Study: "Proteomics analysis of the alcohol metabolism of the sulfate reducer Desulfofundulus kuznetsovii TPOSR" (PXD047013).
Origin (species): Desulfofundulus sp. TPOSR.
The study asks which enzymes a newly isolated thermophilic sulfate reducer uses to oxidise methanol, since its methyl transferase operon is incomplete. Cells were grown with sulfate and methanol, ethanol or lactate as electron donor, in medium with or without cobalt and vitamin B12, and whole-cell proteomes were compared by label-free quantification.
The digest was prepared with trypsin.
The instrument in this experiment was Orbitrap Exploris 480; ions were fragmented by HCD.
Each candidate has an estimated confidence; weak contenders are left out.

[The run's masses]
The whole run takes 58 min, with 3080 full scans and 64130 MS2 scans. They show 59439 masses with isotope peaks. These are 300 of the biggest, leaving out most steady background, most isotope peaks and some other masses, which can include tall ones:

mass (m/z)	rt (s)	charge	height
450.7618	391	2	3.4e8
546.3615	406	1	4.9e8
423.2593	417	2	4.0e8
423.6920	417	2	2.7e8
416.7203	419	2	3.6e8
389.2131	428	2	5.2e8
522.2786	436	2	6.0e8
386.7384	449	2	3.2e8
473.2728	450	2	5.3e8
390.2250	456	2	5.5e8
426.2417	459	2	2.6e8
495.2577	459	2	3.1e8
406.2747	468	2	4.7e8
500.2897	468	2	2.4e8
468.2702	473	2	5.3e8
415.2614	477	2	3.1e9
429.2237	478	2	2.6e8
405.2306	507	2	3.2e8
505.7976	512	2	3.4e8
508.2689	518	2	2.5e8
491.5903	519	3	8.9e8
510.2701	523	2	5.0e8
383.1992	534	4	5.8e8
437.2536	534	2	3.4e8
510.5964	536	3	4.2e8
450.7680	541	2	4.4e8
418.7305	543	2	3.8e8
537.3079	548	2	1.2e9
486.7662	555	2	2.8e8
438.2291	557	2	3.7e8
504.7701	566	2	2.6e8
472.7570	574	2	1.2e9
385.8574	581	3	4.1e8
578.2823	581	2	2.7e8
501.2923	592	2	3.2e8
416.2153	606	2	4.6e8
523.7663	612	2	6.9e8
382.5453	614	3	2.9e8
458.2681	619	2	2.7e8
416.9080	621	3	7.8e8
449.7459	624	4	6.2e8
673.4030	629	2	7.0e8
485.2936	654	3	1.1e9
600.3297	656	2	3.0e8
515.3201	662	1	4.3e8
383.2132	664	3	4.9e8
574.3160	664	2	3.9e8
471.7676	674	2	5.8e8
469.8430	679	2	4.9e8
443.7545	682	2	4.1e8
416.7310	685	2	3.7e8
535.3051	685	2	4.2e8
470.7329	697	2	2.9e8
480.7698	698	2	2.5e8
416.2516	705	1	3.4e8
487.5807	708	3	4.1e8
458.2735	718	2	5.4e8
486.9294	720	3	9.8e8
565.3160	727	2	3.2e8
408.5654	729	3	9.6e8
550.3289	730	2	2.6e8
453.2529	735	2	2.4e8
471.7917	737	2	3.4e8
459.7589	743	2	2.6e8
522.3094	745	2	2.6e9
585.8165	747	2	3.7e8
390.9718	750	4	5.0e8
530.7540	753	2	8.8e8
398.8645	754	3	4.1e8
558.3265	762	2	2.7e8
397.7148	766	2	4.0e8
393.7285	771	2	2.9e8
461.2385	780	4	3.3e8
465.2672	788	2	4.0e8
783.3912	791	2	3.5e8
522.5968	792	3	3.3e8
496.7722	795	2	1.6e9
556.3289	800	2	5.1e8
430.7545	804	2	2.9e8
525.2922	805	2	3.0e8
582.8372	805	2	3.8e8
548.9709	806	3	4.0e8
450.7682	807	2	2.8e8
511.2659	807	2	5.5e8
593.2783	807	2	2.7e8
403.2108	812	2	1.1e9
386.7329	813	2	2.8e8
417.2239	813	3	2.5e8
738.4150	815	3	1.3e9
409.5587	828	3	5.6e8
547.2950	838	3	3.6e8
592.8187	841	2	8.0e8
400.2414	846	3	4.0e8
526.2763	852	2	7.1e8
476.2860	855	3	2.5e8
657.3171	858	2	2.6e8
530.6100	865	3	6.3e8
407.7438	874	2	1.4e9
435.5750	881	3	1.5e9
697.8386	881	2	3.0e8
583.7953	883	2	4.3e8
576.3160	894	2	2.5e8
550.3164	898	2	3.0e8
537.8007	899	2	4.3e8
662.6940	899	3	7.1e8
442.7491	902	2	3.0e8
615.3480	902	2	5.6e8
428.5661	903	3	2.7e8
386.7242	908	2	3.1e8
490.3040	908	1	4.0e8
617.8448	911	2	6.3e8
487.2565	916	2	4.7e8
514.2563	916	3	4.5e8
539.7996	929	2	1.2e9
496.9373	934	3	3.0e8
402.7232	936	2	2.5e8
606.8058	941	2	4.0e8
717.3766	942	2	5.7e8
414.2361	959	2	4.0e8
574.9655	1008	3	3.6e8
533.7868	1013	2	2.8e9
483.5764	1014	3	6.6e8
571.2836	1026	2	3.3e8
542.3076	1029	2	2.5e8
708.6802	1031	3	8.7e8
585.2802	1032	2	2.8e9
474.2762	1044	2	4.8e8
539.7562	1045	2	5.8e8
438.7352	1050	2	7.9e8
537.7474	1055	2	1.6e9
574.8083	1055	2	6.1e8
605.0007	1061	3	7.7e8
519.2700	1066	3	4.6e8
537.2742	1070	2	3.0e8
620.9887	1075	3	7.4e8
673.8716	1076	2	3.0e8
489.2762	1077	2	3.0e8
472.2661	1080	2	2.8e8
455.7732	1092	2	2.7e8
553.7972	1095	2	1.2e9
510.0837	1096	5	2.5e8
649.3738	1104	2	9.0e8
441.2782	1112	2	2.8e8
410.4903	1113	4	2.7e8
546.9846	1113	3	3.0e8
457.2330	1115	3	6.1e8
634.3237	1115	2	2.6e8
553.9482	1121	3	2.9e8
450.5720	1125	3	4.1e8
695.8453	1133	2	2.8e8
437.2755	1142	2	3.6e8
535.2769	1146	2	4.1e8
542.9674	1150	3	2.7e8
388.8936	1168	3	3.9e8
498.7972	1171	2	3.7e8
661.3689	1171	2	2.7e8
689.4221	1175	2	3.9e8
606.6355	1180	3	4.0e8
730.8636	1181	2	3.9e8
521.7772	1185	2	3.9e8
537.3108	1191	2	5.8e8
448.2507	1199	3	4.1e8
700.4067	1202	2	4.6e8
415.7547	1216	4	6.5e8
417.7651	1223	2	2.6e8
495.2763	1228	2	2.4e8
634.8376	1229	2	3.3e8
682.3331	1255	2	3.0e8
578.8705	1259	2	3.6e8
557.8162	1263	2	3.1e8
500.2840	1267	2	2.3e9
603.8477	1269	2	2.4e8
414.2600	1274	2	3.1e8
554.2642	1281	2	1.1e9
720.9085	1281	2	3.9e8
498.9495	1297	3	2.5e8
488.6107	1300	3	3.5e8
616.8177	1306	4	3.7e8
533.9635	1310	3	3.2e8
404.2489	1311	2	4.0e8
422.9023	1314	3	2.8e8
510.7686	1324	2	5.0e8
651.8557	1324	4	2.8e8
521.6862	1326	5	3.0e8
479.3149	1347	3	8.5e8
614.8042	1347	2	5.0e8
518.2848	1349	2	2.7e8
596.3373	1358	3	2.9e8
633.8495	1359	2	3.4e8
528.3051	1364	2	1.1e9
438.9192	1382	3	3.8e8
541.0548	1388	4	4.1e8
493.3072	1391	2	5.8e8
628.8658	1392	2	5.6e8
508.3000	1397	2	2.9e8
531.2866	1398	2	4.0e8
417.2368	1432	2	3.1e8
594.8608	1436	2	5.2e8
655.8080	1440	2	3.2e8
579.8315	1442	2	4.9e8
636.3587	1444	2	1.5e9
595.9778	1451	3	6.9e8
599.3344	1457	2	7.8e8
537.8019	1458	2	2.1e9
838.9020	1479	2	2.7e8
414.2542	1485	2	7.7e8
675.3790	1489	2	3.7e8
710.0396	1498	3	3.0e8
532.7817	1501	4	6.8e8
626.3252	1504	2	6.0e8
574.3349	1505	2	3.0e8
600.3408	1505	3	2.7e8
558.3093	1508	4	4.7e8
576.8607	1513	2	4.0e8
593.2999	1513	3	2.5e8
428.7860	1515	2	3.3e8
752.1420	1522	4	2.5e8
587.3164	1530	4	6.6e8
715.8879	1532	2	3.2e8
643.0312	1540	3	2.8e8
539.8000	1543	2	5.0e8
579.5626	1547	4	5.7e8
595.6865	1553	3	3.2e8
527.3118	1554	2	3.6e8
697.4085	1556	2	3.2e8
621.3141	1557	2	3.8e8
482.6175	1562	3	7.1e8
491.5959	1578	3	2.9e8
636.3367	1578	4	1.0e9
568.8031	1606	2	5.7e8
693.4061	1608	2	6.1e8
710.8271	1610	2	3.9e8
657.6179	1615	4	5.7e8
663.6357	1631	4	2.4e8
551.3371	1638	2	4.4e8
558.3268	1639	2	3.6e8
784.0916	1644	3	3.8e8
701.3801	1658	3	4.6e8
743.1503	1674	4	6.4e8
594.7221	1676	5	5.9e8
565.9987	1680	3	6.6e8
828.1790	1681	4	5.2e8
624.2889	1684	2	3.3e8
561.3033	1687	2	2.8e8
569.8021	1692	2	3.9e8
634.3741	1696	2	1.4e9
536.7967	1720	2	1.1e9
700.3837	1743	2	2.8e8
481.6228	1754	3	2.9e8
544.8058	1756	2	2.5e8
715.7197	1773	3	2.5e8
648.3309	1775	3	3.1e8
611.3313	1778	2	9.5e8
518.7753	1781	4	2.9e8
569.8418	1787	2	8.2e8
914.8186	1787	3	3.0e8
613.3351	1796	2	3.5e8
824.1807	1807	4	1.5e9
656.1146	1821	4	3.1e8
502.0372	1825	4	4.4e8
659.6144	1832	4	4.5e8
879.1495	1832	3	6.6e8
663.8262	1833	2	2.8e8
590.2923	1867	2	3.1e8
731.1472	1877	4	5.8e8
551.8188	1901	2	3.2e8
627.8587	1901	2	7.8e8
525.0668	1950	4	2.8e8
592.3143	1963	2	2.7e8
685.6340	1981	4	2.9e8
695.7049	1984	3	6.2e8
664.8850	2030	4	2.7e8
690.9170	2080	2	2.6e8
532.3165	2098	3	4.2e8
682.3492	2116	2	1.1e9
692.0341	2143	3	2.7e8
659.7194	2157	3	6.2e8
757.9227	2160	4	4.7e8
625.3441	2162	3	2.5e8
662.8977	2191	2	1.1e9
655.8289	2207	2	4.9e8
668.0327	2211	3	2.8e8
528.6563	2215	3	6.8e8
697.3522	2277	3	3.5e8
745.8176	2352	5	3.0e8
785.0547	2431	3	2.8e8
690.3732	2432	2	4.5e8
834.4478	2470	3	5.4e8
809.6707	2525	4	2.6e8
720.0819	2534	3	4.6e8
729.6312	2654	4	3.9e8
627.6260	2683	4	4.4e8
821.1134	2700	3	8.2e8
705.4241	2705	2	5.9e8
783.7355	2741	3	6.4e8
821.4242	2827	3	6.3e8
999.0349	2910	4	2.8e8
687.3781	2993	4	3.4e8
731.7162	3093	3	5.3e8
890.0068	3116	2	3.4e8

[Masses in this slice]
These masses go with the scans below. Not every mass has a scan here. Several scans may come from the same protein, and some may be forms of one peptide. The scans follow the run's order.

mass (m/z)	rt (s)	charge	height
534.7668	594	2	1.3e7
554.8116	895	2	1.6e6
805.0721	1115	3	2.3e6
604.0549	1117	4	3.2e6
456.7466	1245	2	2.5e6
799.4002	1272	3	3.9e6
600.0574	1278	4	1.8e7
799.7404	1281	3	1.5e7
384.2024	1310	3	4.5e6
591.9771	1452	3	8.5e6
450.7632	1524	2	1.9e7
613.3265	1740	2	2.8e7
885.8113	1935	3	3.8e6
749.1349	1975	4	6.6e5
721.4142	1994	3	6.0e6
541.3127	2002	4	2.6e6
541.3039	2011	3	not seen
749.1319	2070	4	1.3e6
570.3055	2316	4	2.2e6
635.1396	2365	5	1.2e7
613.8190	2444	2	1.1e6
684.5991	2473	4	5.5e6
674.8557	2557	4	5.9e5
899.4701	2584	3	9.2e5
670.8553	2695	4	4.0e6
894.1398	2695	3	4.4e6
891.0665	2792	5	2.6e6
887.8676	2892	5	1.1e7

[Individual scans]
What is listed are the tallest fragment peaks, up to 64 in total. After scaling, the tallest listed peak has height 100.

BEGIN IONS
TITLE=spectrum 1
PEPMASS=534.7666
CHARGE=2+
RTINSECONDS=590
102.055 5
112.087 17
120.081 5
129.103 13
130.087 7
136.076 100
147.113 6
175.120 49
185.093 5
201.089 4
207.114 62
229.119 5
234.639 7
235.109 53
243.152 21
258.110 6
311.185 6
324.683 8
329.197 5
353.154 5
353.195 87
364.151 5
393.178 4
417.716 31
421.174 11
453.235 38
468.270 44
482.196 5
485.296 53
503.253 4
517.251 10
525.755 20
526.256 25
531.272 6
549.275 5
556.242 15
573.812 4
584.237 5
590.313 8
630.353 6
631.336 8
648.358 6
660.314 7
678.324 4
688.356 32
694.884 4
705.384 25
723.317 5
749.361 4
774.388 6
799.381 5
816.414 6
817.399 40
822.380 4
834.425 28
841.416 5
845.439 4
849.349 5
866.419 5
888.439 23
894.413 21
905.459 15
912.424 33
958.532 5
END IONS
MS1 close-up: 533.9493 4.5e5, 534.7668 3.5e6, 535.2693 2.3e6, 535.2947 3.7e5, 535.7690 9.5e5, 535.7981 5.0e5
Marked peaks: {"102.06": "imm E", "112.09": "imm R-NH3", "136.08": "imm Y", "175.12": "y1", "201.09": "AE internal", "207.11": "a2", "234.64": "y4-NH3 2+", "235.11": "b2", "243.15": "y4 2+", "258.11": "AEG internal", "311.19": "PGR internal", "324.68": "y5 2+", "353.20": "y6 2+", "364.15": "b3", "393.18": "a4", "417.72": "y7 2+", "421.17": "b4", "453.24": "y8 2+", "468.27": "y4-NH3", "485.30": "y4", "526.26": "p-NH3 2+", "556.24": "a5", "584.24": "b5", "631.34": "y5-NH3", "648.36": "y5", "688.36": "y6-NH3", "705.38": "y6", "816.41": "y7-H2O", "817.40": "y7-NH3", "834.43": "y7", "866.42": "a8", "888.44": "y8-NH3", "894.41": "b8", "905.46": "y8"}
Leading candidate: YAEGYPGRR
Confidence in the match: very strong, 99%
Other candidates: none
From: Serine hydroxymethyltransferase (glyA, A0A1M6HMU9, Desulfofundulus thermosubterraneus)

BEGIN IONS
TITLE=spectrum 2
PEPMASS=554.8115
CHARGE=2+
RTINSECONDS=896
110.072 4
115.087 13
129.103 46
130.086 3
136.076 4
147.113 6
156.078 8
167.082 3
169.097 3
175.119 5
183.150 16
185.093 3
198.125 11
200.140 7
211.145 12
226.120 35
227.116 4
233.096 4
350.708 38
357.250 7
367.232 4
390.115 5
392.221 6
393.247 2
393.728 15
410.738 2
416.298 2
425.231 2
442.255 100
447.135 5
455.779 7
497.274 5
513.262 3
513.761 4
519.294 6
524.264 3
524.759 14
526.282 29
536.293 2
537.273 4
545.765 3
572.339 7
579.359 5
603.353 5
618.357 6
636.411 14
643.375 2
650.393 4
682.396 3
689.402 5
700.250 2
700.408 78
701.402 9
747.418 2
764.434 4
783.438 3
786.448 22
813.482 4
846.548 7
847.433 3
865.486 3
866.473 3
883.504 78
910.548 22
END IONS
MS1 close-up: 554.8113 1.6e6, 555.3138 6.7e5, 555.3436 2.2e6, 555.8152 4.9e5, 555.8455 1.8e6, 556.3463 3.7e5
Marked peaks: {"175.12": "y1", "198.13": "a2", "226.12": "b2", "393.73": "y8 2+", "442.26": "y9 2+", "497.27": "y10-H2O 2+", "519.29": "y5", "618.36": "y6", "689.40": "y7", "786.45": "y8", "865.49": "y9-H2O", "866.47": "y9-NH3", "883.50": "y9"}
Leading candidate: PQPPAVSSGIR
Confidence in the match: very strong, 99%
Other candidates: none
From: Serine hydroxymethyltransferase (glyA, A0A1M6HMU9, Desulfofundulus thermosubterraneus)

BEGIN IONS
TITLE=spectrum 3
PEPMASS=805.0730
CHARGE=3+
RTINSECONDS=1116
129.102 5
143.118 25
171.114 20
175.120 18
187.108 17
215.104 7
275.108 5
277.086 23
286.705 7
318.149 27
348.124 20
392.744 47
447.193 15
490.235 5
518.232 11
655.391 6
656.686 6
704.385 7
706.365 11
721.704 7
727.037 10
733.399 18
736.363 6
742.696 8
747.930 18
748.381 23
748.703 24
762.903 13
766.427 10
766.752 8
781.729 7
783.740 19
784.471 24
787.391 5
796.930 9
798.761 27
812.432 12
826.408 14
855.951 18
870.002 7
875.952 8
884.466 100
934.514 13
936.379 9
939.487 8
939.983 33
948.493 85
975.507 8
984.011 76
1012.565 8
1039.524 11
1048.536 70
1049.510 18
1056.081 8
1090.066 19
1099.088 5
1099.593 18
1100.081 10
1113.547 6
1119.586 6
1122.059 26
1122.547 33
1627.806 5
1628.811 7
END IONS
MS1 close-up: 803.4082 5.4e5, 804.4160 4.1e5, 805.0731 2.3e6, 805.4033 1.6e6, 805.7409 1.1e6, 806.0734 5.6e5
Marked peaks: {"143.12": "a2", "171.11": "b2", "175.12": "y1", "187.11": "SV internal", "277.09": "M[+15.9949]E internal", "318.15": "b3", "348.12": "M[+15.9949]EA internal", "447.19": "b4", "490.24": "a5", "518.23": "b5", "706.37": "y12 2+", "762.90": "y13 2+", "783.74": "p-CH4SO 3+", "812.43": "y14 2+", "855.95": "y15 2+", "875.95": "y16-NH3 2+", "884.47": "y16 2+", "939.49": "y17-H2O 2+", "939.98": "y17-NH3 2+", "948.49": "y17 2+", "975.51": "y18-NH3 2+", "984.01": "y18 2+", "1039.52": "y19-H2O 2+", "1048.54": "y19 2+", "1113.55": "y20-NH3 2+", "1122.06": "y20 2+"}
Leading candidate: AVM[+15.9949]EAQGSVLTNKYAEGYPGRR
Confidence in the match: strong, 90%
Other candidates: none
From: Serine hydroxymethyltransferase (glyA, A0A1M6HMU9, Desulfofundulus thermosubterraneus)

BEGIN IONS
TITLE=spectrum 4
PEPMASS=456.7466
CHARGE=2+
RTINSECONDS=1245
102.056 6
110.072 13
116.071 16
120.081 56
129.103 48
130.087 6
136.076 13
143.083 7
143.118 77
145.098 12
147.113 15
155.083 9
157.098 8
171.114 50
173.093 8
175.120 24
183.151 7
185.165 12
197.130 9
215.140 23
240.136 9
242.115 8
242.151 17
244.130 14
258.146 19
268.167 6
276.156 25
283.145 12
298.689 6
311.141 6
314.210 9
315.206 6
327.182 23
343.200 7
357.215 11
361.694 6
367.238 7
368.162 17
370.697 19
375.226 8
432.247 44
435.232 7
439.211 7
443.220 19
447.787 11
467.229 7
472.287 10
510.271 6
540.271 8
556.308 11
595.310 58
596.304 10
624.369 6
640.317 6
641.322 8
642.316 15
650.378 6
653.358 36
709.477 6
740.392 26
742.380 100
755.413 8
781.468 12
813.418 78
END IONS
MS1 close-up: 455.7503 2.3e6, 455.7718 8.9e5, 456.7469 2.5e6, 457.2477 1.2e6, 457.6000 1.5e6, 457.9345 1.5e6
Marked peaks: {"102.06": "imm E", "120.08": "imm F", "129.10": "y1-H2O", "130.09": "y1-NH3", "136.08": "imm Y", "143.12": "a2", "147.11": "y1", "157.10": "GV internal", "171.11": "b2", "258.15": "y2-H2O", "276.16": "y2", "283.15": "FY-CO internal", "311.14": "FY internal", "357.22": "y3-H2O", "368.16": "FYG internal", "375.23": "y3", "432.25": "y4", "467.23": "FYGV internal", "595.31": "y5", "742.38": "y6", "813.42": "y7"}
Leading candidate: VAFYGVEK
Confidence in the match: very strong, 99%
Other candidates: none
From: Serine hydroxymethyltransferase (glyA, A0A1M6HMU9, Desulfofundulus thermosubterraneus)

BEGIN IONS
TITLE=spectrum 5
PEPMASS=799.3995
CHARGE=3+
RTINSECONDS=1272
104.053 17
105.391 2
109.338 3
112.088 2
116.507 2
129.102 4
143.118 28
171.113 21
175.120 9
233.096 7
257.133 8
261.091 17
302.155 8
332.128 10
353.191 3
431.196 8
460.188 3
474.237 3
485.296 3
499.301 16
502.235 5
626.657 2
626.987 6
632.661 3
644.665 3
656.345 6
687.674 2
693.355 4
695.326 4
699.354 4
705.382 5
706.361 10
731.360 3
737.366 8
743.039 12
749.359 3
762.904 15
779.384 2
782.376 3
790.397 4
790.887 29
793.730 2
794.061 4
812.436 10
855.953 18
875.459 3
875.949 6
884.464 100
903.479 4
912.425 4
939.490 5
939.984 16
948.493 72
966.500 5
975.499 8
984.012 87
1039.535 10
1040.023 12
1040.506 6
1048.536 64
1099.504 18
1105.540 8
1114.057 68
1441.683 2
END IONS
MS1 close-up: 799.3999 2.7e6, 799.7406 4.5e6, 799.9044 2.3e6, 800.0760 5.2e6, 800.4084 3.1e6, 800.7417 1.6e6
Marked peaks: no assignments
Leading candidate: unidentified

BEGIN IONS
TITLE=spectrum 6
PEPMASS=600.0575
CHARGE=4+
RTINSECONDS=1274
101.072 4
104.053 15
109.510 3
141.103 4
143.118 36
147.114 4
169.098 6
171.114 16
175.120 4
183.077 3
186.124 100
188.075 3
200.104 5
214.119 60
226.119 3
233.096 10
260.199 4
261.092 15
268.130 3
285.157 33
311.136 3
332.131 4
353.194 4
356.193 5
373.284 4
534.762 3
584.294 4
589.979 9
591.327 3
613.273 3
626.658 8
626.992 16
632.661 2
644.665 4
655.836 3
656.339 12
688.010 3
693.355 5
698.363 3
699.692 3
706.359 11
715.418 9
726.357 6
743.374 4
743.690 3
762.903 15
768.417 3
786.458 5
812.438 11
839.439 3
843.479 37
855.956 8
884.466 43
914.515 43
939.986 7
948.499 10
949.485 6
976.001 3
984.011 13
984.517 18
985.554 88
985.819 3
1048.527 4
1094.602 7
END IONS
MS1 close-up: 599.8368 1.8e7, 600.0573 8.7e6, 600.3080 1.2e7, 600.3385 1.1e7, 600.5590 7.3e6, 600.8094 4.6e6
Relative to scan 3, this peptide measures about 16.00 Da lighter. Shared peaks include scan 3's y12 2+, y13 2+, y14 2+, y15 2+, y16 2+, y17 2+, y18 2+ and y19 2+.
Marked peaks: {"101.07": "imm Q", "104.05": "imm M", "143.12": "a2", "171.11": "b2", "175.12": "y1", "332.13": "MEA internal", "353.19": "y6 2+", "534.76": "y9 2+", "589.98": "y16 3+", "613.27": "b6-NH3", "632.66": "y17 3+", "655.84": "y11 2+", "656.34": "y18 3+", "706.36": "y12 2+", "762.90": "y13 2+", "812.44": "y14 2+", "855.96": "y15 2+", "884.47": "y16 2+", "939.99": "y17-NH3 2+", "948.50": "y17 2+", "984.01": "y18 2+", "984.52": "y18 2+ M+1", "1048.53": "y19 2+"}
Leading candidate: AVMEAQGSVLTNKYAEGYPGRR
Confidence in the match: very strong, 99%
Other candidates: none
From: Serine hydroxymethyltransferase (glyA, A0A1M6HMU9, Desulfofundulus thermosubterraneus)

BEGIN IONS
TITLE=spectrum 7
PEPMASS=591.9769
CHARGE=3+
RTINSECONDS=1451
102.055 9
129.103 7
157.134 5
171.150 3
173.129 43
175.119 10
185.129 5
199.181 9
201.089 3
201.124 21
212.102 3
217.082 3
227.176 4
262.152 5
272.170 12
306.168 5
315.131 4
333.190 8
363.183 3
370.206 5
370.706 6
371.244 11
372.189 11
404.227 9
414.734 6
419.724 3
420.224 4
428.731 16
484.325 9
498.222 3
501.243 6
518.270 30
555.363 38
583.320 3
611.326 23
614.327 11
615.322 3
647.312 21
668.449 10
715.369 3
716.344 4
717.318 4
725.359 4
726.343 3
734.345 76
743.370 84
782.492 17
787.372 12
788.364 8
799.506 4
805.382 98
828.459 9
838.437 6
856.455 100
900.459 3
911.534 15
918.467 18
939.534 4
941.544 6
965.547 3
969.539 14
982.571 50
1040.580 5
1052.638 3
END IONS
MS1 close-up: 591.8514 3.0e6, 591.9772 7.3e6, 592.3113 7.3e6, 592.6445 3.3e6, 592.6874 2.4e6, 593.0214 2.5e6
Marked peaks: {"102.06": "imm E", "157.13": "IA-CO internal", "175.12": "y1", "185.13": "IA internal", "199.18": "LI-CO internal", "217.08": "DT internal", "227.18": "LI internal", "262.15": "y2", "315.13": "ENA internal", "333.19": "y3", "363.18": "b6-H2O 2+", "372.19": "b6 2+", "404.23": "y4", "419.72": "b7-H2O 2+", "428.73": "b7 2+", "501.24": "b4", "518.27": "y5", "614.33": "b5", "647.31": "y6", "717.32": "y7-NH3", "725.36": "b6-H2O", "726.34": "b6-NH3", "734.35": "y7", "743.37": "b6", "787.37": "y8-H2O", "788.36": "y8-NH3", "805.38": "y8", "828.46": "a7", "838.44": "b7-H2O", "856.46": "b7", "900.46": "y9-H2O", "918.47": "y9", "941.54": "a8", "969.54": "b8", "1040.58": "b9"}
Leading candidate: QRDTLELIASENAASR
Confidence in the match: very strong, 99%
Other candidates: none
From: Serine hydroxymethyltransferase (glyA, A0A1M6HMU9, Desulfofundulus thermosubterraneus)

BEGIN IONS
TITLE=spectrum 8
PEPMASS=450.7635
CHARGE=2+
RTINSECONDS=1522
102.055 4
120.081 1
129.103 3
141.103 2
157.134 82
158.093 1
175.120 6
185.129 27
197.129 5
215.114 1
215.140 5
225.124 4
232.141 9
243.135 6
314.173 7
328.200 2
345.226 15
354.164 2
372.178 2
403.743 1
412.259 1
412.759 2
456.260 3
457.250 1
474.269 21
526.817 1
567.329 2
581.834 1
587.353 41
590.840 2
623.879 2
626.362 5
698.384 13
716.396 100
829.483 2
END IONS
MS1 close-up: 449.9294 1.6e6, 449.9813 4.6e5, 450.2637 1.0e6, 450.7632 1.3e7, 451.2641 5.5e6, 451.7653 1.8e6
Marked peaks: {"102.06": "imm E", "157.13": "a2", "158.09": "y1-NH3", "175.12": "y1", "185.13": "b2", "215.11": "y2-NH3", "215.14": "IE-CO internal", "225.12": "IE-H2O internal", "232.14": "y2", "243.14": "IE internal", "314.17": "b3", "328.20": "y3-NH3", "345.23": "y3", "354.16": "ELE-H2O internal", "372.18": "ELE internal", "456.26": "y4-H2O", "474.27": "y4", "587.35": "y5", "698.38": "y6-H2O", "716.40": "y6", "829.48": "y7"}
Leading candidate: AIELELGR
Confidence in the match: very strong, 99%
Other candidates: none
From: Serine hydroxymethyltransferase (glyA, A0A1M6HMU9, Desulfofundulus thermosubterraneus)

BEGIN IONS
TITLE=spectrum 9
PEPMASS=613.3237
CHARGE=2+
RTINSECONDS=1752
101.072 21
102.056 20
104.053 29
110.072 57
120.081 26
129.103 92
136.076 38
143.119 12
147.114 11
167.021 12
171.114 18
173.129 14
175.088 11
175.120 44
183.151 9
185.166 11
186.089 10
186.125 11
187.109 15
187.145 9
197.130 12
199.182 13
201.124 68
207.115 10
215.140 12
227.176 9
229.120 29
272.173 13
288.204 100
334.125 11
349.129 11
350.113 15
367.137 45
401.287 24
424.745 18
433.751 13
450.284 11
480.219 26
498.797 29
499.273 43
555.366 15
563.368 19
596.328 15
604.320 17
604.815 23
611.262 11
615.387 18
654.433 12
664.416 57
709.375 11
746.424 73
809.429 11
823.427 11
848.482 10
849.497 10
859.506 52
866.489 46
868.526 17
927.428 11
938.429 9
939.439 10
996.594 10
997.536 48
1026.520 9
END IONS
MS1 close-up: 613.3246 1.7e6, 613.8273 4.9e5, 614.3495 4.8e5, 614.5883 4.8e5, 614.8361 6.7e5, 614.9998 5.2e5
Marked peaks: {"104.05": "imm M", "110.07": "imm H", "175.12": "y1", "288.20": "y2", "349.13": "b3-H2O", "350.11": "b3-NH3", "367.14": "b3", "480.22": "b4", "604.32": "p-H2O 2+", "604.82": "p-NH3 2+", "611.26": "b5", "615.39": "y5", "746.42": "y6", "823.43": "b7", "859.51": "y7", "938.43": "b8", "939.44": "b8 M+1"}
Leading candidate: DNHLMLVDLR
Confidence in the match: very strong, 99%
Other candidates: none
From: Serine hydroxymethyltransferase (glyA, A0A1M6HMU9, Desulfofundulus thermosubterraneus)

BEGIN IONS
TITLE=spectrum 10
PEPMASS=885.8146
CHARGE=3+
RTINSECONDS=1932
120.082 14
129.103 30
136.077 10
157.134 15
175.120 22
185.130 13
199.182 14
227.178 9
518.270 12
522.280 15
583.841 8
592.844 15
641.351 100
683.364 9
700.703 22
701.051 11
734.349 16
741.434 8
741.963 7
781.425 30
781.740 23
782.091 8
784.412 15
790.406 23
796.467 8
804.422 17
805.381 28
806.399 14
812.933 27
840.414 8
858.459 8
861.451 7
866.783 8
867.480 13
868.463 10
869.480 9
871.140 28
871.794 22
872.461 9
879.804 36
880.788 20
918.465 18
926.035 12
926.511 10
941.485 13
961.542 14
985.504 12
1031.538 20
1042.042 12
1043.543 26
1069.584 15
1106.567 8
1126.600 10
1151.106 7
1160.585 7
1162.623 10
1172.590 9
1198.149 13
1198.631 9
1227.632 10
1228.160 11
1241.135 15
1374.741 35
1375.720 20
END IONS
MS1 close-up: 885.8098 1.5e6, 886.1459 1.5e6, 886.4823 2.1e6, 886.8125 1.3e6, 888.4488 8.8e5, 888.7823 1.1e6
Against scan 7, this peptide measures about 881.51 Da heavier. Shared peaks include scan 7's y1, y5, y7, y8 and y9. Shifted by that mass, divided by the ion's charge: scan 7's b6 2+ to 812.93 (b14 2+ here), b7 2+ to 869.48 (b15 2+ here).
Marked peaks: {"157.13": "a2", "175.12": "y1", "185.13": "b2", "199.18": "LI-CO internal", "227.18": "LI internal", "518.27": "y5", "583.84": "b10 2+", "641.35": "b11 2+", "683.36": "b12-NH3 2+", "734.35": "y7", "781.43": "y21 3+", "804.42": "b14-NH3 2+", "805.38": "y8", "812.93": "b14 2+", "869.48": "b15 2+", "879.80": "p-H2O 3+", "918.47": "y9", "926.04": "b16 2+", "961.54": "b17 2+", "985.50": "y18-NH3 2+", "1031.54": "y10", "1042.04": "y19-NH3 2+", "1069.58": "b19 2+", "1106.57": "y20-NH3 2+", "1126.60": "b20 2+", "1160.59": "y11", "1162.62": "y21-H2O 2+", "1227.63": "y22-NH3 2+", "1241.14": "b23 2+", "1374.74": "y13"}
Leading candidate: AIELELGRQRDTLELIASENAASR
Confidence in the match: strong, 90%
Other candidates: none
From: Serine hydroxymethyltransferase (glyA, A0A1M6HMU9, Desulfofundulus thermosubterraneus)

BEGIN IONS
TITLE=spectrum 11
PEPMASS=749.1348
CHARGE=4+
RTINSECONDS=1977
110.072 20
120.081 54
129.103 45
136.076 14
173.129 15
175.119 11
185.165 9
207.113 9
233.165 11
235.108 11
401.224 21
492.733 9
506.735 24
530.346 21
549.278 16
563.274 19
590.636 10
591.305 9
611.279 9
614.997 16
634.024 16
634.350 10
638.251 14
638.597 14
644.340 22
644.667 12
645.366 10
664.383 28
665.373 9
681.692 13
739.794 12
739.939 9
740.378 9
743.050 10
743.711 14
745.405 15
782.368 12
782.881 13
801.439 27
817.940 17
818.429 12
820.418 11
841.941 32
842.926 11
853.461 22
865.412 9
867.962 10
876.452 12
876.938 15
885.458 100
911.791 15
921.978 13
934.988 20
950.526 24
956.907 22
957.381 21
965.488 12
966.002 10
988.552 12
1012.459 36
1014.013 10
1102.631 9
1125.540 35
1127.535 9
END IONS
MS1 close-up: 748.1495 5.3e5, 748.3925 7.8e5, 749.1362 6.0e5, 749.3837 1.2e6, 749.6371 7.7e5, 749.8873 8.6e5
Marked peaks: {"110.07": "imm H", "120.08": "imm F", "129.10": "y1-H2O", "233.17": "a2", "506.74": "b8 2+", "530.35": "y4", "563.27": "b9 2+", "590.64": "y16 3+", "645.37": "y5", "841.94": "y15 2+", "865.41": "b7-H2O", "876.45": "y16-H2O 2+", "876.94": "y16-NH3 2+", "885.46": "y16 2+", "911.79": "b24 3+", "934.99": "y17 2+", "988.55": "y8", "1012.46": "b8", "1125.54": "b9"}
Leading candidate: FLM[+15.9949]DRGFELVSGGTDNHLMLVDLRNK
Confidence in the match: strong, 90%
Other candidates: none
From: Serine hydroxymethyltransferase (glyA, A0A1M6HMU9, Desulfofundulus thermosubterraneus)

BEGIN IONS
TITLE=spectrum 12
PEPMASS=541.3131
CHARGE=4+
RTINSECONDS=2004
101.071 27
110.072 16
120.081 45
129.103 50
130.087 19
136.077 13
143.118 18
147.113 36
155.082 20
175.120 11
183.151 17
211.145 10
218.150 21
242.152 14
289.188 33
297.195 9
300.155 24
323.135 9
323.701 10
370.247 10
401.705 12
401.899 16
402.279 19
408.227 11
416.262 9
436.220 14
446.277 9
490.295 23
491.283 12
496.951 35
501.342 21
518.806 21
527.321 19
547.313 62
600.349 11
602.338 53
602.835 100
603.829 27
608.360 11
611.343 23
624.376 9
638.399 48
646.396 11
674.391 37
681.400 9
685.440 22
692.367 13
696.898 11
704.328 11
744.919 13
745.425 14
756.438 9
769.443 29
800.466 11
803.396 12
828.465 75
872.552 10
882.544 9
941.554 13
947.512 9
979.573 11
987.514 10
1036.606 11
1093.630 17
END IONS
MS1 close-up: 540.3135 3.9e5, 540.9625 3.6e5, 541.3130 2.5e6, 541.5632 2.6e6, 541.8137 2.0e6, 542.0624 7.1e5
Marked peaks: {"101.07": "imm Q", "110.07": "imm H", "120.08": "imm F", "129.10": "y1-H2O", "130.09": "y1-NH3", "147.11": "y1", "155.08": "PG internal", "183.15": "PL-CO internal", "211.15": "PL internal", "218.15": "y2", "242.15": "IQ internal", "289.19": "y3", "402.28": "y4", "446.28": "KAVF internal", "490.30": "y9 2+", "496.95": "y15 3+", "501.34": "y5", "518.81": "y10 2+", "527.32": "b5", "547.31": "y11 2+", "602.84": "y12-NH3 2+", "611.34": "y12 2+", "638.40": "y6", "646.40": "a6", "674.39": "b6", "744.92": "y15 2+", "745.43": "y15 2+ M+1", "769.44": "y7", "800.47": "a8", "828.47": "b8", "941.55": "b9", "979.57": "y9", "1036.61": "y10", "1093.63": "y11"}
Leading candidate: IDKAVFPGIQGGPLMHVIAAK
Confidence in the match: very strong, 99%
Other candidates: none
From: Serine hydroxymethyltransferase (glyA, A0A1M6HMU9, Desulfofundulus thermosubterraneus)

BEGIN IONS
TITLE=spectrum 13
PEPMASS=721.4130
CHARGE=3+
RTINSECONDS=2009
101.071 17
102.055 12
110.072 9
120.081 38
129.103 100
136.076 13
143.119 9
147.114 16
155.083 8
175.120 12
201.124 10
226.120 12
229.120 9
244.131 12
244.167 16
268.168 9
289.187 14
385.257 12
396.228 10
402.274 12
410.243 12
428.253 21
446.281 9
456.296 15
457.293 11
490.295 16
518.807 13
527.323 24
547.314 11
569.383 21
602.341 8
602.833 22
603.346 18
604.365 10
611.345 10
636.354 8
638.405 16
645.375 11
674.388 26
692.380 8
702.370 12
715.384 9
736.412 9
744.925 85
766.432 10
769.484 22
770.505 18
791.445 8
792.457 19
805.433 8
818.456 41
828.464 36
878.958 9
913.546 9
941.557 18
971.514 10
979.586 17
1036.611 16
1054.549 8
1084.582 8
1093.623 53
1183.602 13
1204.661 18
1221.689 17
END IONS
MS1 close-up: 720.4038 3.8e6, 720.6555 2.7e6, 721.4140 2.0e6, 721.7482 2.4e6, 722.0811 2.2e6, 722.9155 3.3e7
Same neutral mass as scan 12, in a different charge state and at about the same time. The peaks in common include that scan's y9, y9 2+, y10, y10 2+, y11, y11 2+, y12 2+ and y15 2+.
Marked peaks: {"101.07": "imm Q", "110.07": "imm H", "120.08": "imm F", "129.10": "y1-H2O", "147.11": "y1", "155.08": "PG internal", "201.12": "a2", "229.12": "b2", "244.13": "DK internal", "268.17": "PGI internal", "289.19": "y3", "396.23": "PGIQ internal", "402.27": "y4", "410.24": "b4-H2O", "428.25": "b4", "446.28": "KAVF internal", "490.30": "y9 2+", "518.81": "y10 2+", "527.32": "b5", "547.31": "y11 2+", "602.83": "y12-NH3 2+", "611.35": "y12 2+", "638.41": "y6", "645.38": "y19 3+", "674.39": "b6", "736.41": "y15-NH3 2+", "744.93": "y15 2+", "818.46": "y16 2+", "828.46": "b8", "941.56": "b9", "979.59": "y9", "1036.61": "y10", "1093.62": "y11", "1204.66": "y12-NH3", "1221.69": "y12"}
Leading candidate: IDKAVFPGIQGGPLMHVIAAK
Confidence in the match: very strong, 99%
Other candidates: none
From: Serine hydroxymethyltransferase (glyA, A0A1M6HMU9, Desulfofundulus thermosubterraneus)

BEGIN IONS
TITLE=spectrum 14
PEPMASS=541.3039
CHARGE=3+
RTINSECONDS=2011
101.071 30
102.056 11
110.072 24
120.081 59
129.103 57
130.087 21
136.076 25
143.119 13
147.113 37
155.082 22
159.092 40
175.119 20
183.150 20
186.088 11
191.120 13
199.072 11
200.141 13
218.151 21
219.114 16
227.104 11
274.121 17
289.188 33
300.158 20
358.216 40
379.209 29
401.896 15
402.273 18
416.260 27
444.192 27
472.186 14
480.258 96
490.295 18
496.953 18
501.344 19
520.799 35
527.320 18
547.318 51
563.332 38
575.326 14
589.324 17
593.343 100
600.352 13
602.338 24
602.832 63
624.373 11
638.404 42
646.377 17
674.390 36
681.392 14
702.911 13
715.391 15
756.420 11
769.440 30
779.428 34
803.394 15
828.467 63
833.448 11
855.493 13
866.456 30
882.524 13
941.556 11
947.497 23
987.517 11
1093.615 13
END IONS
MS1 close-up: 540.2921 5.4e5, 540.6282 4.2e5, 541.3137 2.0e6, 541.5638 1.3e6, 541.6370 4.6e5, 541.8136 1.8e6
Marked peaks: {"101.07": "imm Q", "110.07": "imm H", "120.08": "imm F", "129.10": "y1-H2O", "130.09": "y1-NH3", "147.11": "y1", "200.14": "y2-H2O", "218.15": "y2", "289.19": "y3", "402.27": "y4", "490.30": "y9 2+", "501.34": "y5", "547.32": "y11 2+", "602.83": "y12-NH3 2+", "638.40": "y6", "769.44": "y7", "882.52": "y8", "1093.62": "y11"}
Leading candidate: FPGVQGGPLMHVIAAK
Confidence in the match: very strong, 99%
Other candidates: none
From: a variant or close relative of Serine hydroxymethyltransferase (glyA, A0A1M6HMU9, Desulfofundulus thermosubterraneus)

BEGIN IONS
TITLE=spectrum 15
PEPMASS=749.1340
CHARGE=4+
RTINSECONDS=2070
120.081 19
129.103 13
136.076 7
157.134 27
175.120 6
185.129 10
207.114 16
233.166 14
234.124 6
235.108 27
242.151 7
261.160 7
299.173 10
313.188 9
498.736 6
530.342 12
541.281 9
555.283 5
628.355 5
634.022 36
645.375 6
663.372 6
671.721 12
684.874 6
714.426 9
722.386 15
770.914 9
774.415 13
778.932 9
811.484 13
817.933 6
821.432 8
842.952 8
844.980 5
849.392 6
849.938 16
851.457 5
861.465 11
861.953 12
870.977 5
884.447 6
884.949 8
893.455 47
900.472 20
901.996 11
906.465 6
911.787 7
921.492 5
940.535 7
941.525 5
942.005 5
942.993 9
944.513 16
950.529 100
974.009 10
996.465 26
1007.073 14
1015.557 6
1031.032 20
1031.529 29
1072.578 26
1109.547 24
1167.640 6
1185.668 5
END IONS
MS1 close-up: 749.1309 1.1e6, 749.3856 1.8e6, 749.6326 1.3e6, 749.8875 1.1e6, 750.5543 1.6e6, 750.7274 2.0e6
Same precursor as scan 11, but 2 min later. A modification may sit on another residue here, which would move the fragments between the two sites. Recurring here: that scan's b24 3+, y4 and y5.
Marked peaks: {"120.08": "imm F", "129.10": "y1-H2O", "233.17": "a2", "261.16": "b2", "498.74": "b8 2+", "530.34": "y4", "555.28": "b9 2+", "645.38": "y5", "684.87": "y11 2+", "817.93": "y15-CH4SO 2+", "821.43": "y14 2+", "849.94": "y15 2+", "884.45": "y16-H2O 2+", "884.95": "y16-NH3 2+", "893.46": "y16 2+", "911.79": "b24 3+", "942.99": "y17 2+", "996.47": "b8", "1109.55": "b9"}
Leading candidate: FLMDRGFELVSGGTDNHLM[+15.9949]LVDLRNK
Confidence in the match: strong, 90%
Other candidates: none
From: Serine hydroxymethyltransferase (glyA, A0A1M6HMU9, Desulfofundulus thermosubterraneus)

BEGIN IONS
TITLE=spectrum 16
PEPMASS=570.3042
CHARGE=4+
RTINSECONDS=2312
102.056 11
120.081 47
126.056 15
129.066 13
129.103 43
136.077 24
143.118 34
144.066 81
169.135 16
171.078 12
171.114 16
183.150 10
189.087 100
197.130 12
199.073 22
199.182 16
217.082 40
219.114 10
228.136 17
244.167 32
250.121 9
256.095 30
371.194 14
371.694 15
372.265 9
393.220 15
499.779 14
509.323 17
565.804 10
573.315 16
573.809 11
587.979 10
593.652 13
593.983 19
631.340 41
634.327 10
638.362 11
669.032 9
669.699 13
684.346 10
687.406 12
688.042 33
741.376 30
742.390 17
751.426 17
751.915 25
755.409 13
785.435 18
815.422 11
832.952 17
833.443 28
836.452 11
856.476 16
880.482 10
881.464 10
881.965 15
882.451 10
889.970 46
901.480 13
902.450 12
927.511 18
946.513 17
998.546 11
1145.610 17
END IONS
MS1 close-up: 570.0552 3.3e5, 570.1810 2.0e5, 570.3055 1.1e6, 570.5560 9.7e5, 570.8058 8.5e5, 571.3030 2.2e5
Marked peaks: {"102.06": "imm E", "120.08": "imm F", "129.10": "y1-H2O", "136.08": "imm Y", "143.12": "GL-CO internal", "171.11": "GL internal", "189.09": "a2", "199.07": "b2-H2O", "217.08": "b2", "219.11": "FA internal", "228.14": "IN internal", "244.17": "y2", "256.10": "b3-H2O", "372.27": "y3", "393.22": "y6 2+", "499.78": "y9 2+", "509.32": "y4", "565.80": "p-H2O 4+", "573.32": "y10 2+", "593.65": "y15 3+", "593.98": "y15 3+ M+1", "631.34": "y16 3+", "638.36": "y5", "669.03": "y17 3+", "688.04": "y18 3+", "751.43": "y13 2+", "785.44": "y6", "832.95": "y14 2+", "856.48": "y7", "881.46": "y15-NH3 2+", "881.97": "y15-NH3 2+ M+1", "889.97": "y15 2+", "927.51": "y8", "946.51": "y16 2+", "998.55": "y9", "1145.61": "y10"}
Leading candidate: DTGLINYEKVFAAAFEHKPK
Confidence in the match: very strong, 99%
Other candidates: none
From: Serine hydroxymethyltransferase (glyA, A0A1M6HMU9, Desulfofundulus thermosubterraneus)

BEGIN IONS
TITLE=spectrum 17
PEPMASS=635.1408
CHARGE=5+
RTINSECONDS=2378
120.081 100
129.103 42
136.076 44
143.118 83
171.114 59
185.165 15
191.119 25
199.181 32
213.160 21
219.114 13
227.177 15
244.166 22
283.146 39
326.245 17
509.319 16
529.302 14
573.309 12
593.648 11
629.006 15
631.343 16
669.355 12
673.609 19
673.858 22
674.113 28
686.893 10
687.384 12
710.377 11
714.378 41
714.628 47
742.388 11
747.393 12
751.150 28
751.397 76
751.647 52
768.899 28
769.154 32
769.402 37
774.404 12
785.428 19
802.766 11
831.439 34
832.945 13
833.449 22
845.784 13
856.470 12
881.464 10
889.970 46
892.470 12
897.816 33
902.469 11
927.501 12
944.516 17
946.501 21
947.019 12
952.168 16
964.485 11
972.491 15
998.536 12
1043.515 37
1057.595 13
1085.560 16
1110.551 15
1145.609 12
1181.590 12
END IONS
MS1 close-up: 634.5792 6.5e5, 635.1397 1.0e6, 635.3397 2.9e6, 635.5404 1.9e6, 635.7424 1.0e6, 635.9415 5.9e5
Against scan 16, this peptide measures about 893.48 Da heavier. The peaks in common include scan 16's y9, y10, y10 2+, y14 2+, y15 2+, y15 3+, y16 2+ and y16 3+. Shifted by that mass: scan 16's b2 to 1110.55 (b10 here).
Marked peaks: {"120.08": "imm F", "129.10": "y1-H2O", "136.08": "imm Y", "143.12": "a2", "171.11": "b2", "191.12": "AF-CO internal", "199.18": "LI-CO internal", "219.11": "AF internal", "227.18": "LI internal", "244.17": "y2", "509.32": "y4", "573.31": "y10 2+", "593.65": "y15 3+", "631.34": "y16 3+", "686.89": "y12 2+", "785.43": "y6", "802.77": "y21 3+", "832.95": "y14 2+", "833.45": "y14 2+ M+1", "845.78": "y22 3+", "856.47": "y7", "881.46": "y15-NH3 2+", "889.97": "y15 2+", "897.82": "y24 3+", "927.50": "y8", "946.50": "y16 2+", "952.17": "y25 3+", "964.49": "b17 2+", "998.54": "y9", "1110.55": "b10", "1145.61": "y10"}
Leading candidate: VAFYGVEKDTGLINYEKVFAAAFEHKPK
Confidence in the match: very strong, 99%
Other candidates: none
From: Serine hydroxymethyltransferase (glyA, A0A1M6HMU9, Desulfofundulus thermosubterraneus)

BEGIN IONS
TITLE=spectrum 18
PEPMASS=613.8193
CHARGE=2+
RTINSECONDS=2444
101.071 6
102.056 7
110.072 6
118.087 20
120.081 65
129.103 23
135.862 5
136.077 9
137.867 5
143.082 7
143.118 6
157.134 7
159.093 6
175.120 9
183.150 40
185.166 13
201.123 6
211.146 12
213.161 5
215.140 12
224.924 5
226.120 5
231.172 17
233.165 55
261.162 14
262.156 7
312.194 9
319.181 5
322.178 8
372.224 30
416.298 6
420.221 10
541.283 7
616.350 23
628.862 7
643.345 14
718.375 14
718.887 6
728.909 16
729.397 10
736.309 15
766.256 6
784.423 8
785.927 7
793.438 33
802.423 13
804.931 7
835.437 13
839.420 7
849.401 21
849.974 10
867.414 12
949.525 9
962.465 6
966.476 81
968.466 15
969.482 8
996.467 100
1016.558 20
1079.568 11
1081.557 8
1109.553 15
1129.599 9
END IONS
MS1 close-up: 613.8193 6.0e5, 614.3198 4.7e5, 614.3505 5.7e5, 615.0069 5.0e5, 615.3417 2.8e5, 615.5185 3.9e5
Relative to scan 15, this peptide measures about 1766.88 Da lighter. The peaks in common include that scan's b2, b8 and b9.
Marked peaks: {"102.06": "imm E", "118.09": "y1", "120.08": "imm F", "213.16": "y2-H2O", "231.17": "y2", "233.17": "a2", "261.16": "b2", "835.44": "y7", "966.48": "y8", "996.47": "b8", "1079.57": "y9", "1081.56": "a9", "1109.55": "b9"}
Leading candidate: FLMDRGFELV
Confidence in the match: very strong, 99%
Other candidates: none
From: Serine hydroxymethyltransferase (glyA, A0A1M6HMU9, Desulfofundulus thermosubterraneus)

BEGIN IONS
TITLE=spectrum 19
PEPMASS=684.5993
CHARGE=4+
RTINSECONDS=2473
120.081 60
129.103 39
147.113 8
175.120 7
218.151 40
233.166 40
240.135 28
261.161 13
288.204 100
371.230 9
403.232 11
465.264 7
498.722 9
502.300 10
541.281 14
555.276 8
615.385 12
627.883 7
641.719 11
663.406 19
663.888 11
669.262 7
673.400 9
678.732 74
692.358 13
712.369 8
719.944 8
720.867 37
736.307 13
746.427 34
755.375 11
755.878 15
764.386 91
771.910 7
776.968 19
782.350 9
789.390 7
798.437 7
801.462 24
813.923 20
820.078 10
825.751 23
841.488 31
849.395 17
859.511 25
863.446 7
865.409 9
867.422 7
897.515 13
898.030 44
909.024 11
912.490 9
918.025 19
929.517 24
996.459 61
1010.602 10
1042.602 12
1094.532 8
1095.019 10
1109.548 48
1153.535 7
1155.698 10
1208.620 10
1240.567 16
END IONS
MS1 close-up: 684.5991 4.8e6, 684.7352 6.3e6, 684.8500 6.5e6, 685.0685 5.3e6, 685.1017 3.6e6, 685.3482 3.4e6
Compared with scan 18, the neutral mass is about 1508.74 Da heavier. Shared peaks include scan 18's b2, b8 and b9.
Marked peaks: {"120.08": "imm F", "175.12": "y1", "233.17": "a2", "261.16": "b2", "288.20": "y2", "403.23": "y3", "502.30": "y4", "555.28": "b9 2+", "615.39": "y5", "692.36": "y12 2+", "720.87": "y13 2+", "746.43": "y6", "755.38": "y14-H2O 2+", "755.88": "b14 2+", "764.39": "y14 2+", "813.92": "y15 2+", "825.75": "y22 3+", "859.51": "y7", "863.45": "y23 3+", "867.42": "b7", "996.46": "b8", "1109.55": "b9", "1208.62": "b10"}
Leading candidate: FLMDRGFELVSGGTDNHLMLVDLR
Confidence in the match: very strong, 99%
Other candidates: none
From: Serine hydroxymethyltransferase (glyA, A0A1M6HMU9, Desulfofundulus thermosubterraneus)
Likely interfering peptide: EKLENLAVLLQGALRADAK (3+), giving y1 147.11, y2 218.15, b3 371.23, y6 673.40, b7 798.44, y8 801.46, y9 929.52, y10 1042.60

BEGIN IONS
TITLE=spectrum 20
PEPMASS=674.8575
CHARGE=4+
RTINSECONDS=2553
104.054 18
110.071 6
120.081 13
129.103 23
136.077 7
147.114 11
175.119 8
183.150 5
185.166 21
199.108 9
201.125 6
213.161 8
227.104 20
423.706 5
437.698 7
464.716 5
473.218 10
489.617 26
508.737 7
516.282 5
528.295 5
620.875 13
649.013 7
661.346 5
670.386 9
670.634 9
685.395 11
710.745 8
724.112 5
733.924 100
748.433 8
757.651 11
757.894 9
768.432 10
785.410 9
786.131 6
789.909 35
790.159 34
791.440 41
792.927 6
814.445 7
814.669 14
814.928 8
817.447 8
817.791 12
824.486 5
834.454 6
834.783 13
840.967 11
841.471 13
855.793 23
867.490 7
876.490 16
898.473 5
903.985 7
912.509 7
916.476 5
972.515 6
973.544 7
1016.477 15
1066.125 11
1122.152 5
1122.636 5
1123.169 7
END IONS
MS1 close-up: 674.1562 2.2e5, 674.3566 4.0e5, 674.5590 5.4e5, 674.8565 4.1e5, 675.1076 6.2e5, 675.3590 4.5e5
Marked peaks: {"104.05": "imm M", "175.12": "y1", "437.70": "b7 2+", "473.22": "b8 2+", "489.62": "y13 3+", "508.74": "b9 2+", "620.88": "y11 2+", "685.40": "y12 2+", "733.92": "y13 2+", "768.43": "y21 3+", "791.44": "y14 2+", "840.97": "y15 2+", "841.47": "y15 2+ M+1", "867.49": "y16-H2O 2+", "876.49": "y16 2+", "1016.48": "b9"}
Leading candidate: M[+15.9949]DMNRPLAAVDPEIARAIELELGR
Confidence in the match: weak, 55%
Other candidates: MDM[+15.9949]NRPLAAVDPEIARAIELELGR (very weak, 35%)
The peaks do not settle the modification site.
From: Serine hydroxymethyltransferase (glyA, A0A1M6HMU9, Desulfofundulus thermosubterraneus)

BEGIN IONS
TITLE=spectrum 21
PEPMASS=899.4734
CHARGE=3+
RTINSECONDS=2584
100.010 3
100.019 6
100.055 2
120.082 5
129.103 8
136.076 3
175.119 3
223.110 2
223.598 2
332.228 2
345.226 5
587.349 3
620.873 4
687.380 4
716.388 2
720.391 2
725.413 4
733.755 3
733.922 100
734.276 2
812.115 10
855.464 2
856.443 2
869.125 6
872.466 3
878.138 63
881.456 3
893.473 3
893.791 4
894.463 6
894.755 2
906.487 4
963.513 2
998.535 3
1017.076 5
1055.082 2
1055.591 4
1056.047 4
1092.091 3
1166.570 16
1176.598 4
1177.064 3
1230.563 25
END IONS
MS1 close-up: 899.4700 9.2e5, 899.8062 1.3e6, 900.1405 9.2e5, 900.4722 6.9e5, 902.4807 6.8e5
Relative to scan 8, the neutral mass is about 1795.89 Da heavier. The peaks in common include scan 8's y1, y3, y5 and y6.
Marked peaks: {"175.12": "y1", "345.23": "y3", "587.35": "y5", "620.87": "y11 2+", "716.39": "y6", "725.41": "y13-NH3 2+", "733.92": "y13 2+", "812.12": "y22 3+", "878.14": "p-CH4SO 3+", "893.47": "p-H2O 3+", "893.79": "p-NH3 3+", "1017.08": "y19 2+", "1166.57": "b11-CH4SO", "1176.60": "b21 2+", "1230.56": "b11"}
Leading candidate: M[+15.9949]DMNRPLAAVDPEIARAIELELGR
Confidence in the match: weak, 60%
Other candidates: MDM[+15.9949]NRPLAAVDPEIARAIELELGR (very weak, 30%)
The peaks do not settle the modification site.
From: Serine hydroxymethyltransferase (glyA, A0A1M6HMU9, Desulfofundulus thermosubterraneus)

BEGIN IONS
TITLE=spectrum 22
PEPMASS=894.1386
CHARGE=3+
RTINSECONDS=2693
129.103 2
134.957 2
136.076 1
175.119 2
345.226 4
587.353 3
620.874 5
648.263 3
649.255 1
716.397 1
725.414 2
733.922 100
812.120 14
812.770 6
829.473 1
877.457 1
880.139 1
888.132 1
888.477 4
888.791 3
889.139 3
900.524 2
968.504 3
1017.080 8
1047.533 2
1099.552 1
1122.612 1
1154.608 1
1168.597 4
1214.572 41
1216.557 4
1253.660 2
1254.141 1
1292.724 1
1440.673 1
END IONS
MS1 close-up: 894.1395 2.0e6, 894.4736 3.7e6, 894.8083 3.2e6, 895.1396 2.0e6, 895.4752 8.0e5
Compared with scan 8, this peptide measures about 1779.88 Da heavier. Shared peaks include scan 8's y1, y3, y5, y6 and y7.
Marked peaks: {"175.12": "y1", "345.23": "y3", "587.35": "y5", "620.87": "y11 2+", "648.26": "b5", "716.40": "y6", "725.41": "y13-NH3 2+", "733.92": "y13 2+", "812.12": "y22 3+", "829.47": "y7", "888.13": "p-H2O 3+", "900.52": "y8", "1017.08": "y19 2+", "1047.53": "b19 2+", "1099.55": "b10", "1168.60": "b21 2+", "1214.57": "b11", "1253.66": "b23 2+", "1440.67": "b13"}
Leading candidate: MDMNRPLAAVDPEIARAIELELGR
Confidence in the match: strong, 90%
Other candidates: none
From: Serine hydroxymethyltransferase (glyA, A0A1M6HMU9, Desulfofundulus thermosubterraneus)

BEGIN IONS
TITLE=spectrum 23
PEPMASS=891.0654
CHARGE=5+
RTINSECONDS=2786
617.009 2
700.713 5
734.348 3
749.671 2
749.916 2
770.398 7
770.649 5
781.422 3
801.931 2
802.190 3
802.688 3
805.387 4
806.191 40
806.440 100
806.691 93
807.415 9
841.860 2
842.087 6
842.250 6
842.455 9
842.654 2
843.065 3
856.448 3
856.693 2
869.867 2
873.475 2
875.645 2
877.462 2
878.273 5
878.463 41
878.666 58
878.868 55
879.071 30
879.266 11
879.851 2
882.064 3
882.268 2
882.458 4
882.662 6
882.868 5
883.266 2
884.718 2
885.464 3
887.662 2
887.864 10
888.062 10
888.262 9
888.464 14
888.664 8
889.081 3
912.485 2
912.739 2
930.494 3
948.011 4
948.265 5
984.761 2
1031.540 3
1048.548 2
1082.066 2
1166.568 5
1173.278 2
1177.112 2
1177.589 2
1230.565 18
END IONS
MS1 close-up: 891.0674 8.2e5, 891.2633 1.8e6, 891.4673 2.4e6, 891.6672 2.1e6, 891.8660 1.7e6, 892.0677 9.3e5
Marked peaks: {"700.71": "y19 3+", "734.35": "y7", "781.42": "y21 3+", "805.39": "y8", "878.46": "y16-H2O 2+", "887.66": "p-NH3 5+", "887.86": "p-NH3 5+ M+1", "888.06": "p-NH3 5+ M+2", "888.26": "p-NH3 5+ M+3", "1031.54": "y10", "1166.57": "b11-CH4SO", "1230.57": "b11"}
Leading candidate: M[+15.9949]DMNRPLAAVDPEIARAIELELGRQRDTLELIASENAASR
Confidence in the match: weak, 40%
Other candidates: MDM[+15.9949]NRPLAAVDPEIARAIELELGRQRDTLELIASENAASR (very weak, 15%); none of these (weak, 45%)
The peaks do not settle the modification site.
From: Serine hydroxymethyltransferase (glyA, A0A1M6HMU9, Desulfofundulus thermosubterraneus), if the peptide is right

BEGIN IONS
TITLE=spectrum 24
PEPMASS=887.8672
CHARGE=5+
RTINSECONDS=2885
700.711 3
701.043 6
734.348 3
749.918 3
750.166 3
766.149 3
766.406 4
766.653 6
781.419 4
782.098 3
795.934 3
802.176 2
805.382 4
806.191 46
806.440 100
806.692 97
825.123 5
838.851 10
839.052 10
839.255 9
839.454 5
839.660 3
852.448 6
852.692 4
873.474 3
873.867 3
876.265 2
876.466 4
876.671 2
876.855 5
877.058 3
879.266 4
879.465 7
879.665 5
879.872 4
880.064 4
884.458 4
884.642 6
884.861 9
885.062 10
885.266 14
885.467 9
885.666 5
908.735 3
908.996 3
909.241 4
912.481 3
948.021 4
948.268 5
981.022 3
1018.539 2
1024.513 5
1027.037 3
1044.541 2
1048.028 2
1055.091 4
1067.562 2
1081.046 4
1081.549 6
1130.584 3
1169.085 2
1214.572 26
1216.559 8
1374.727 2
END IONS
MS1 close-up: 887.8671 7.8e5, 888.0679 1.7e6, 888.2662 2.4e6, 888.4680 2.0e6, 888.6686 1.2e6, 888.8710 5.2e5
Compared with scan 10, this peptide measures about 1779.88 Da heavier. The peaks in common include scan 10's y7, y8, y13 and y21 3+.
Marked peaks: {"700.71": "y19 3+", "701.04": "y19 3+ M+1", "734.35": "y7", "781.42": "y21 3+", "805.38": "y8", "884.46": "p-NH3 5+", "1214.57": "b11", "1374.73": "y13"}
Leading candidate: MDMNRPLAAVDPEIARAIELELGRQRDTLELIASENAASR
Confidence in the match: weak, 60%
Other candidates: none of these (weak, 40%)
From: Serine hydroxymethyltransferase (glyA, A0A1M6HMU9, Desulfofundulus thermosubterraneus), if the peptide is right

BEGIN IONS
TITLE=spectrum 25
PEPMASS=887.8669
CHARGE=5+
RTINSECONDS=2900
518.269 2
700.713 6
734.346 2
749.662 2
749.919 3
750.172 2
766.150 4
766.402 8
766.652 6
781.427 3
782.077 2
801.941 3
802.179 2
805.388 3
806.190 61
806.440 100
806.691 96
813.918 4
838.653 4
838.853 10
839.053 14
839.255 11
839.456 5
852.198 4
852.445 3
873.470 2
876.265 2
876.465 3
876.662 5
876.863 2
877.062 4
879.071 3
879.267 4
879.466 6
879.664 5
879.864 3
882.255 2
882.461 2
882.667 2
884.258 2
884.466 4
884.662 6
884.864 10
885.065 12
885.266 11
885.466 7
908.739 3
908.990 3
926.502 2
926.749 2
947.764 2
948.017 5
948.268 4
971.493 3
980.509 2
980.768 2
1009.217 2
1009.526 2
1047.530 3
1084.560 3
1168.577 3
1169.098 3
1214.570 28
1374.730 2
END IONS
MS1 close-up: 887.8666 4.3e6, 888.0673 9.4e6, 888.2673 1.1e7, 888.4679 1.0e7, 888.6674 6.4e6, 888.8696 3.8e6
Compared with scan 10, the neutral mass is about 1779.88 Da heavier. The peaks in common include that scan's y5, y7, y8, y13 and y21 3+.
Marked peaks: {"518.27": "y5", "700.71": "y19 3+", "734.35": "y7", "781.43": "y21 3+", "805.39": "y8", "838.65": "y38 5+", "838.85": "y38 5+ M+1", "839.05": "y38 5+ M+2", "839.26": "y38 5+ M+3", "884.26": "p-H2O 5+", "884.47": "p-NH3 5+", "884.66": "p-NH3 5+ M+1", "884.86": "p-NH3 5+ M+2", "885.07": "p-NH3 5+ M+3", "1047.53": "b19 2+", "1214.57": "b11", "1374.73": "y13"}
Leading candidate: MDMNRPLAAVDPEIARAIELELGRQRDTLELIASENAASR
Confidence in the match: weak, 60%
Other candidates: none of these (weak, 40%)
From: Serine hydroxymethyltransferase (glyA, A0A1M6HMU9, Desulfofundulus thermosubterraneus), if the peptide is right

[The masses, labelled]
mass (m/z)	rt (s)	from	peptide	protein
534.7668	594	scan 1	YAEGYPGRR	glyA
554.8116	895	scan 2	PQPPAVSSGIR	glyA
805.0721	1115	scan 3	AVM[+15.9949]EAQGSVLTNKYAEGYPGRR	glyA
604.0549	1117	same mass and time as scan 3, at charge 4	AVM[+15.9949]EAQGSVLTNKYAEGYPGRR	glyA
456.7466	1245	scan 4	VAFYGVEK	glyA
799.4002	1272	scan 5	not assigned	-
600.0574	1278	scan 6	AVMEAQGSVLTNKYAEGYPGRR	glyA
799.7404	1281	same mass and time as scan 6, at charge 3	AVMEAQGSVLTNKYAEGYPGRR	glyA
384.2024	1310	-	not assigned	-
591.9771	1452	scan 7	QRDTLELIASENAASR	glyA
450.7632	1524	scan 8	AIELELGR	glyA
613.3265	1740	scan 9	DNHLMLVDLR	glyA
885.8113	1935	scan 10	AIELELGRQRDTLELIASENAASR	glyA
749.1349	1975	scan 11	FLM[+15.9949]DRGFELVSGGTDNHLMLVDLRNK	glyA
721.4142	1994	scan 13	IDKAVFPGIQGGPLMHVIAAK	glyA
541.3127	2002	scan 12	IDKAVFPGIQGGPLMHVIAAK	glyA
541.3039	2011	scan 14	FPGVQGGPLMHVIAAK	a variant or close relative of glyA
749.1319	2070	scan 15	FLMDRGFELVSGGTDNHLM[+15.9949]LVDLRNK	glyA
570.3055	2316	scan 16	DTGLINYEKVFAAAFEHKPK	glyA
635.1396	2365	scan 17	VAFYGVEKDTGLINYEKVFAAAFEHKPK	glyA
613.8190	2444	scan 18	FLMDRGFELV	glyA
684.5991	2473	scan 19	FLMDRGFELVSGGTDNHLMLVDLR	glyA
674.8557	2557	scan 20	M[+15.9949]DMNRPLAAVDPEIARAIELELGR (site uncertain)	glyA
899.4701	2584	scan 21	M[+15.9949]DMNRPLAAVDPEIARAIELELGR (site uncertain)	glyA
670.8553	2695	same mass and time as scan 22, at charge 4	MDMNRPLAAVDPEIARAIELELGR	glyA
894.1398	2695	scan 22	MDMNRPLAAVDPEIARAIELELGR	glyA
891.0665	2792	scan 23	M[+15.9949]DMNRPLAAVDPEIARAIELELGRQRDTLELIASENAASR (only a guess)	glyA, if the peptide is right
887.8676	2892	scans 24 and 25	MDMNRPLAAVDPEIARAIELELGRQRDTLELIASENAASR (uncertain)	glyA, if the peptide is right

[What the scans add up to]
- Scans 1, 2, 3, 4, 6, 7, 8, 9, 10, 11, 12, 13, 14, 15, 16, 17, 18, 19, 20, 21 and 22: 16 peptides of Serine hydroxymethyltransferase (glyA, A0A1M6HMU9, Desulfofundulus thermosubterraneus) or of its close relatives. Scans 23, 24 and 25 may belong here too.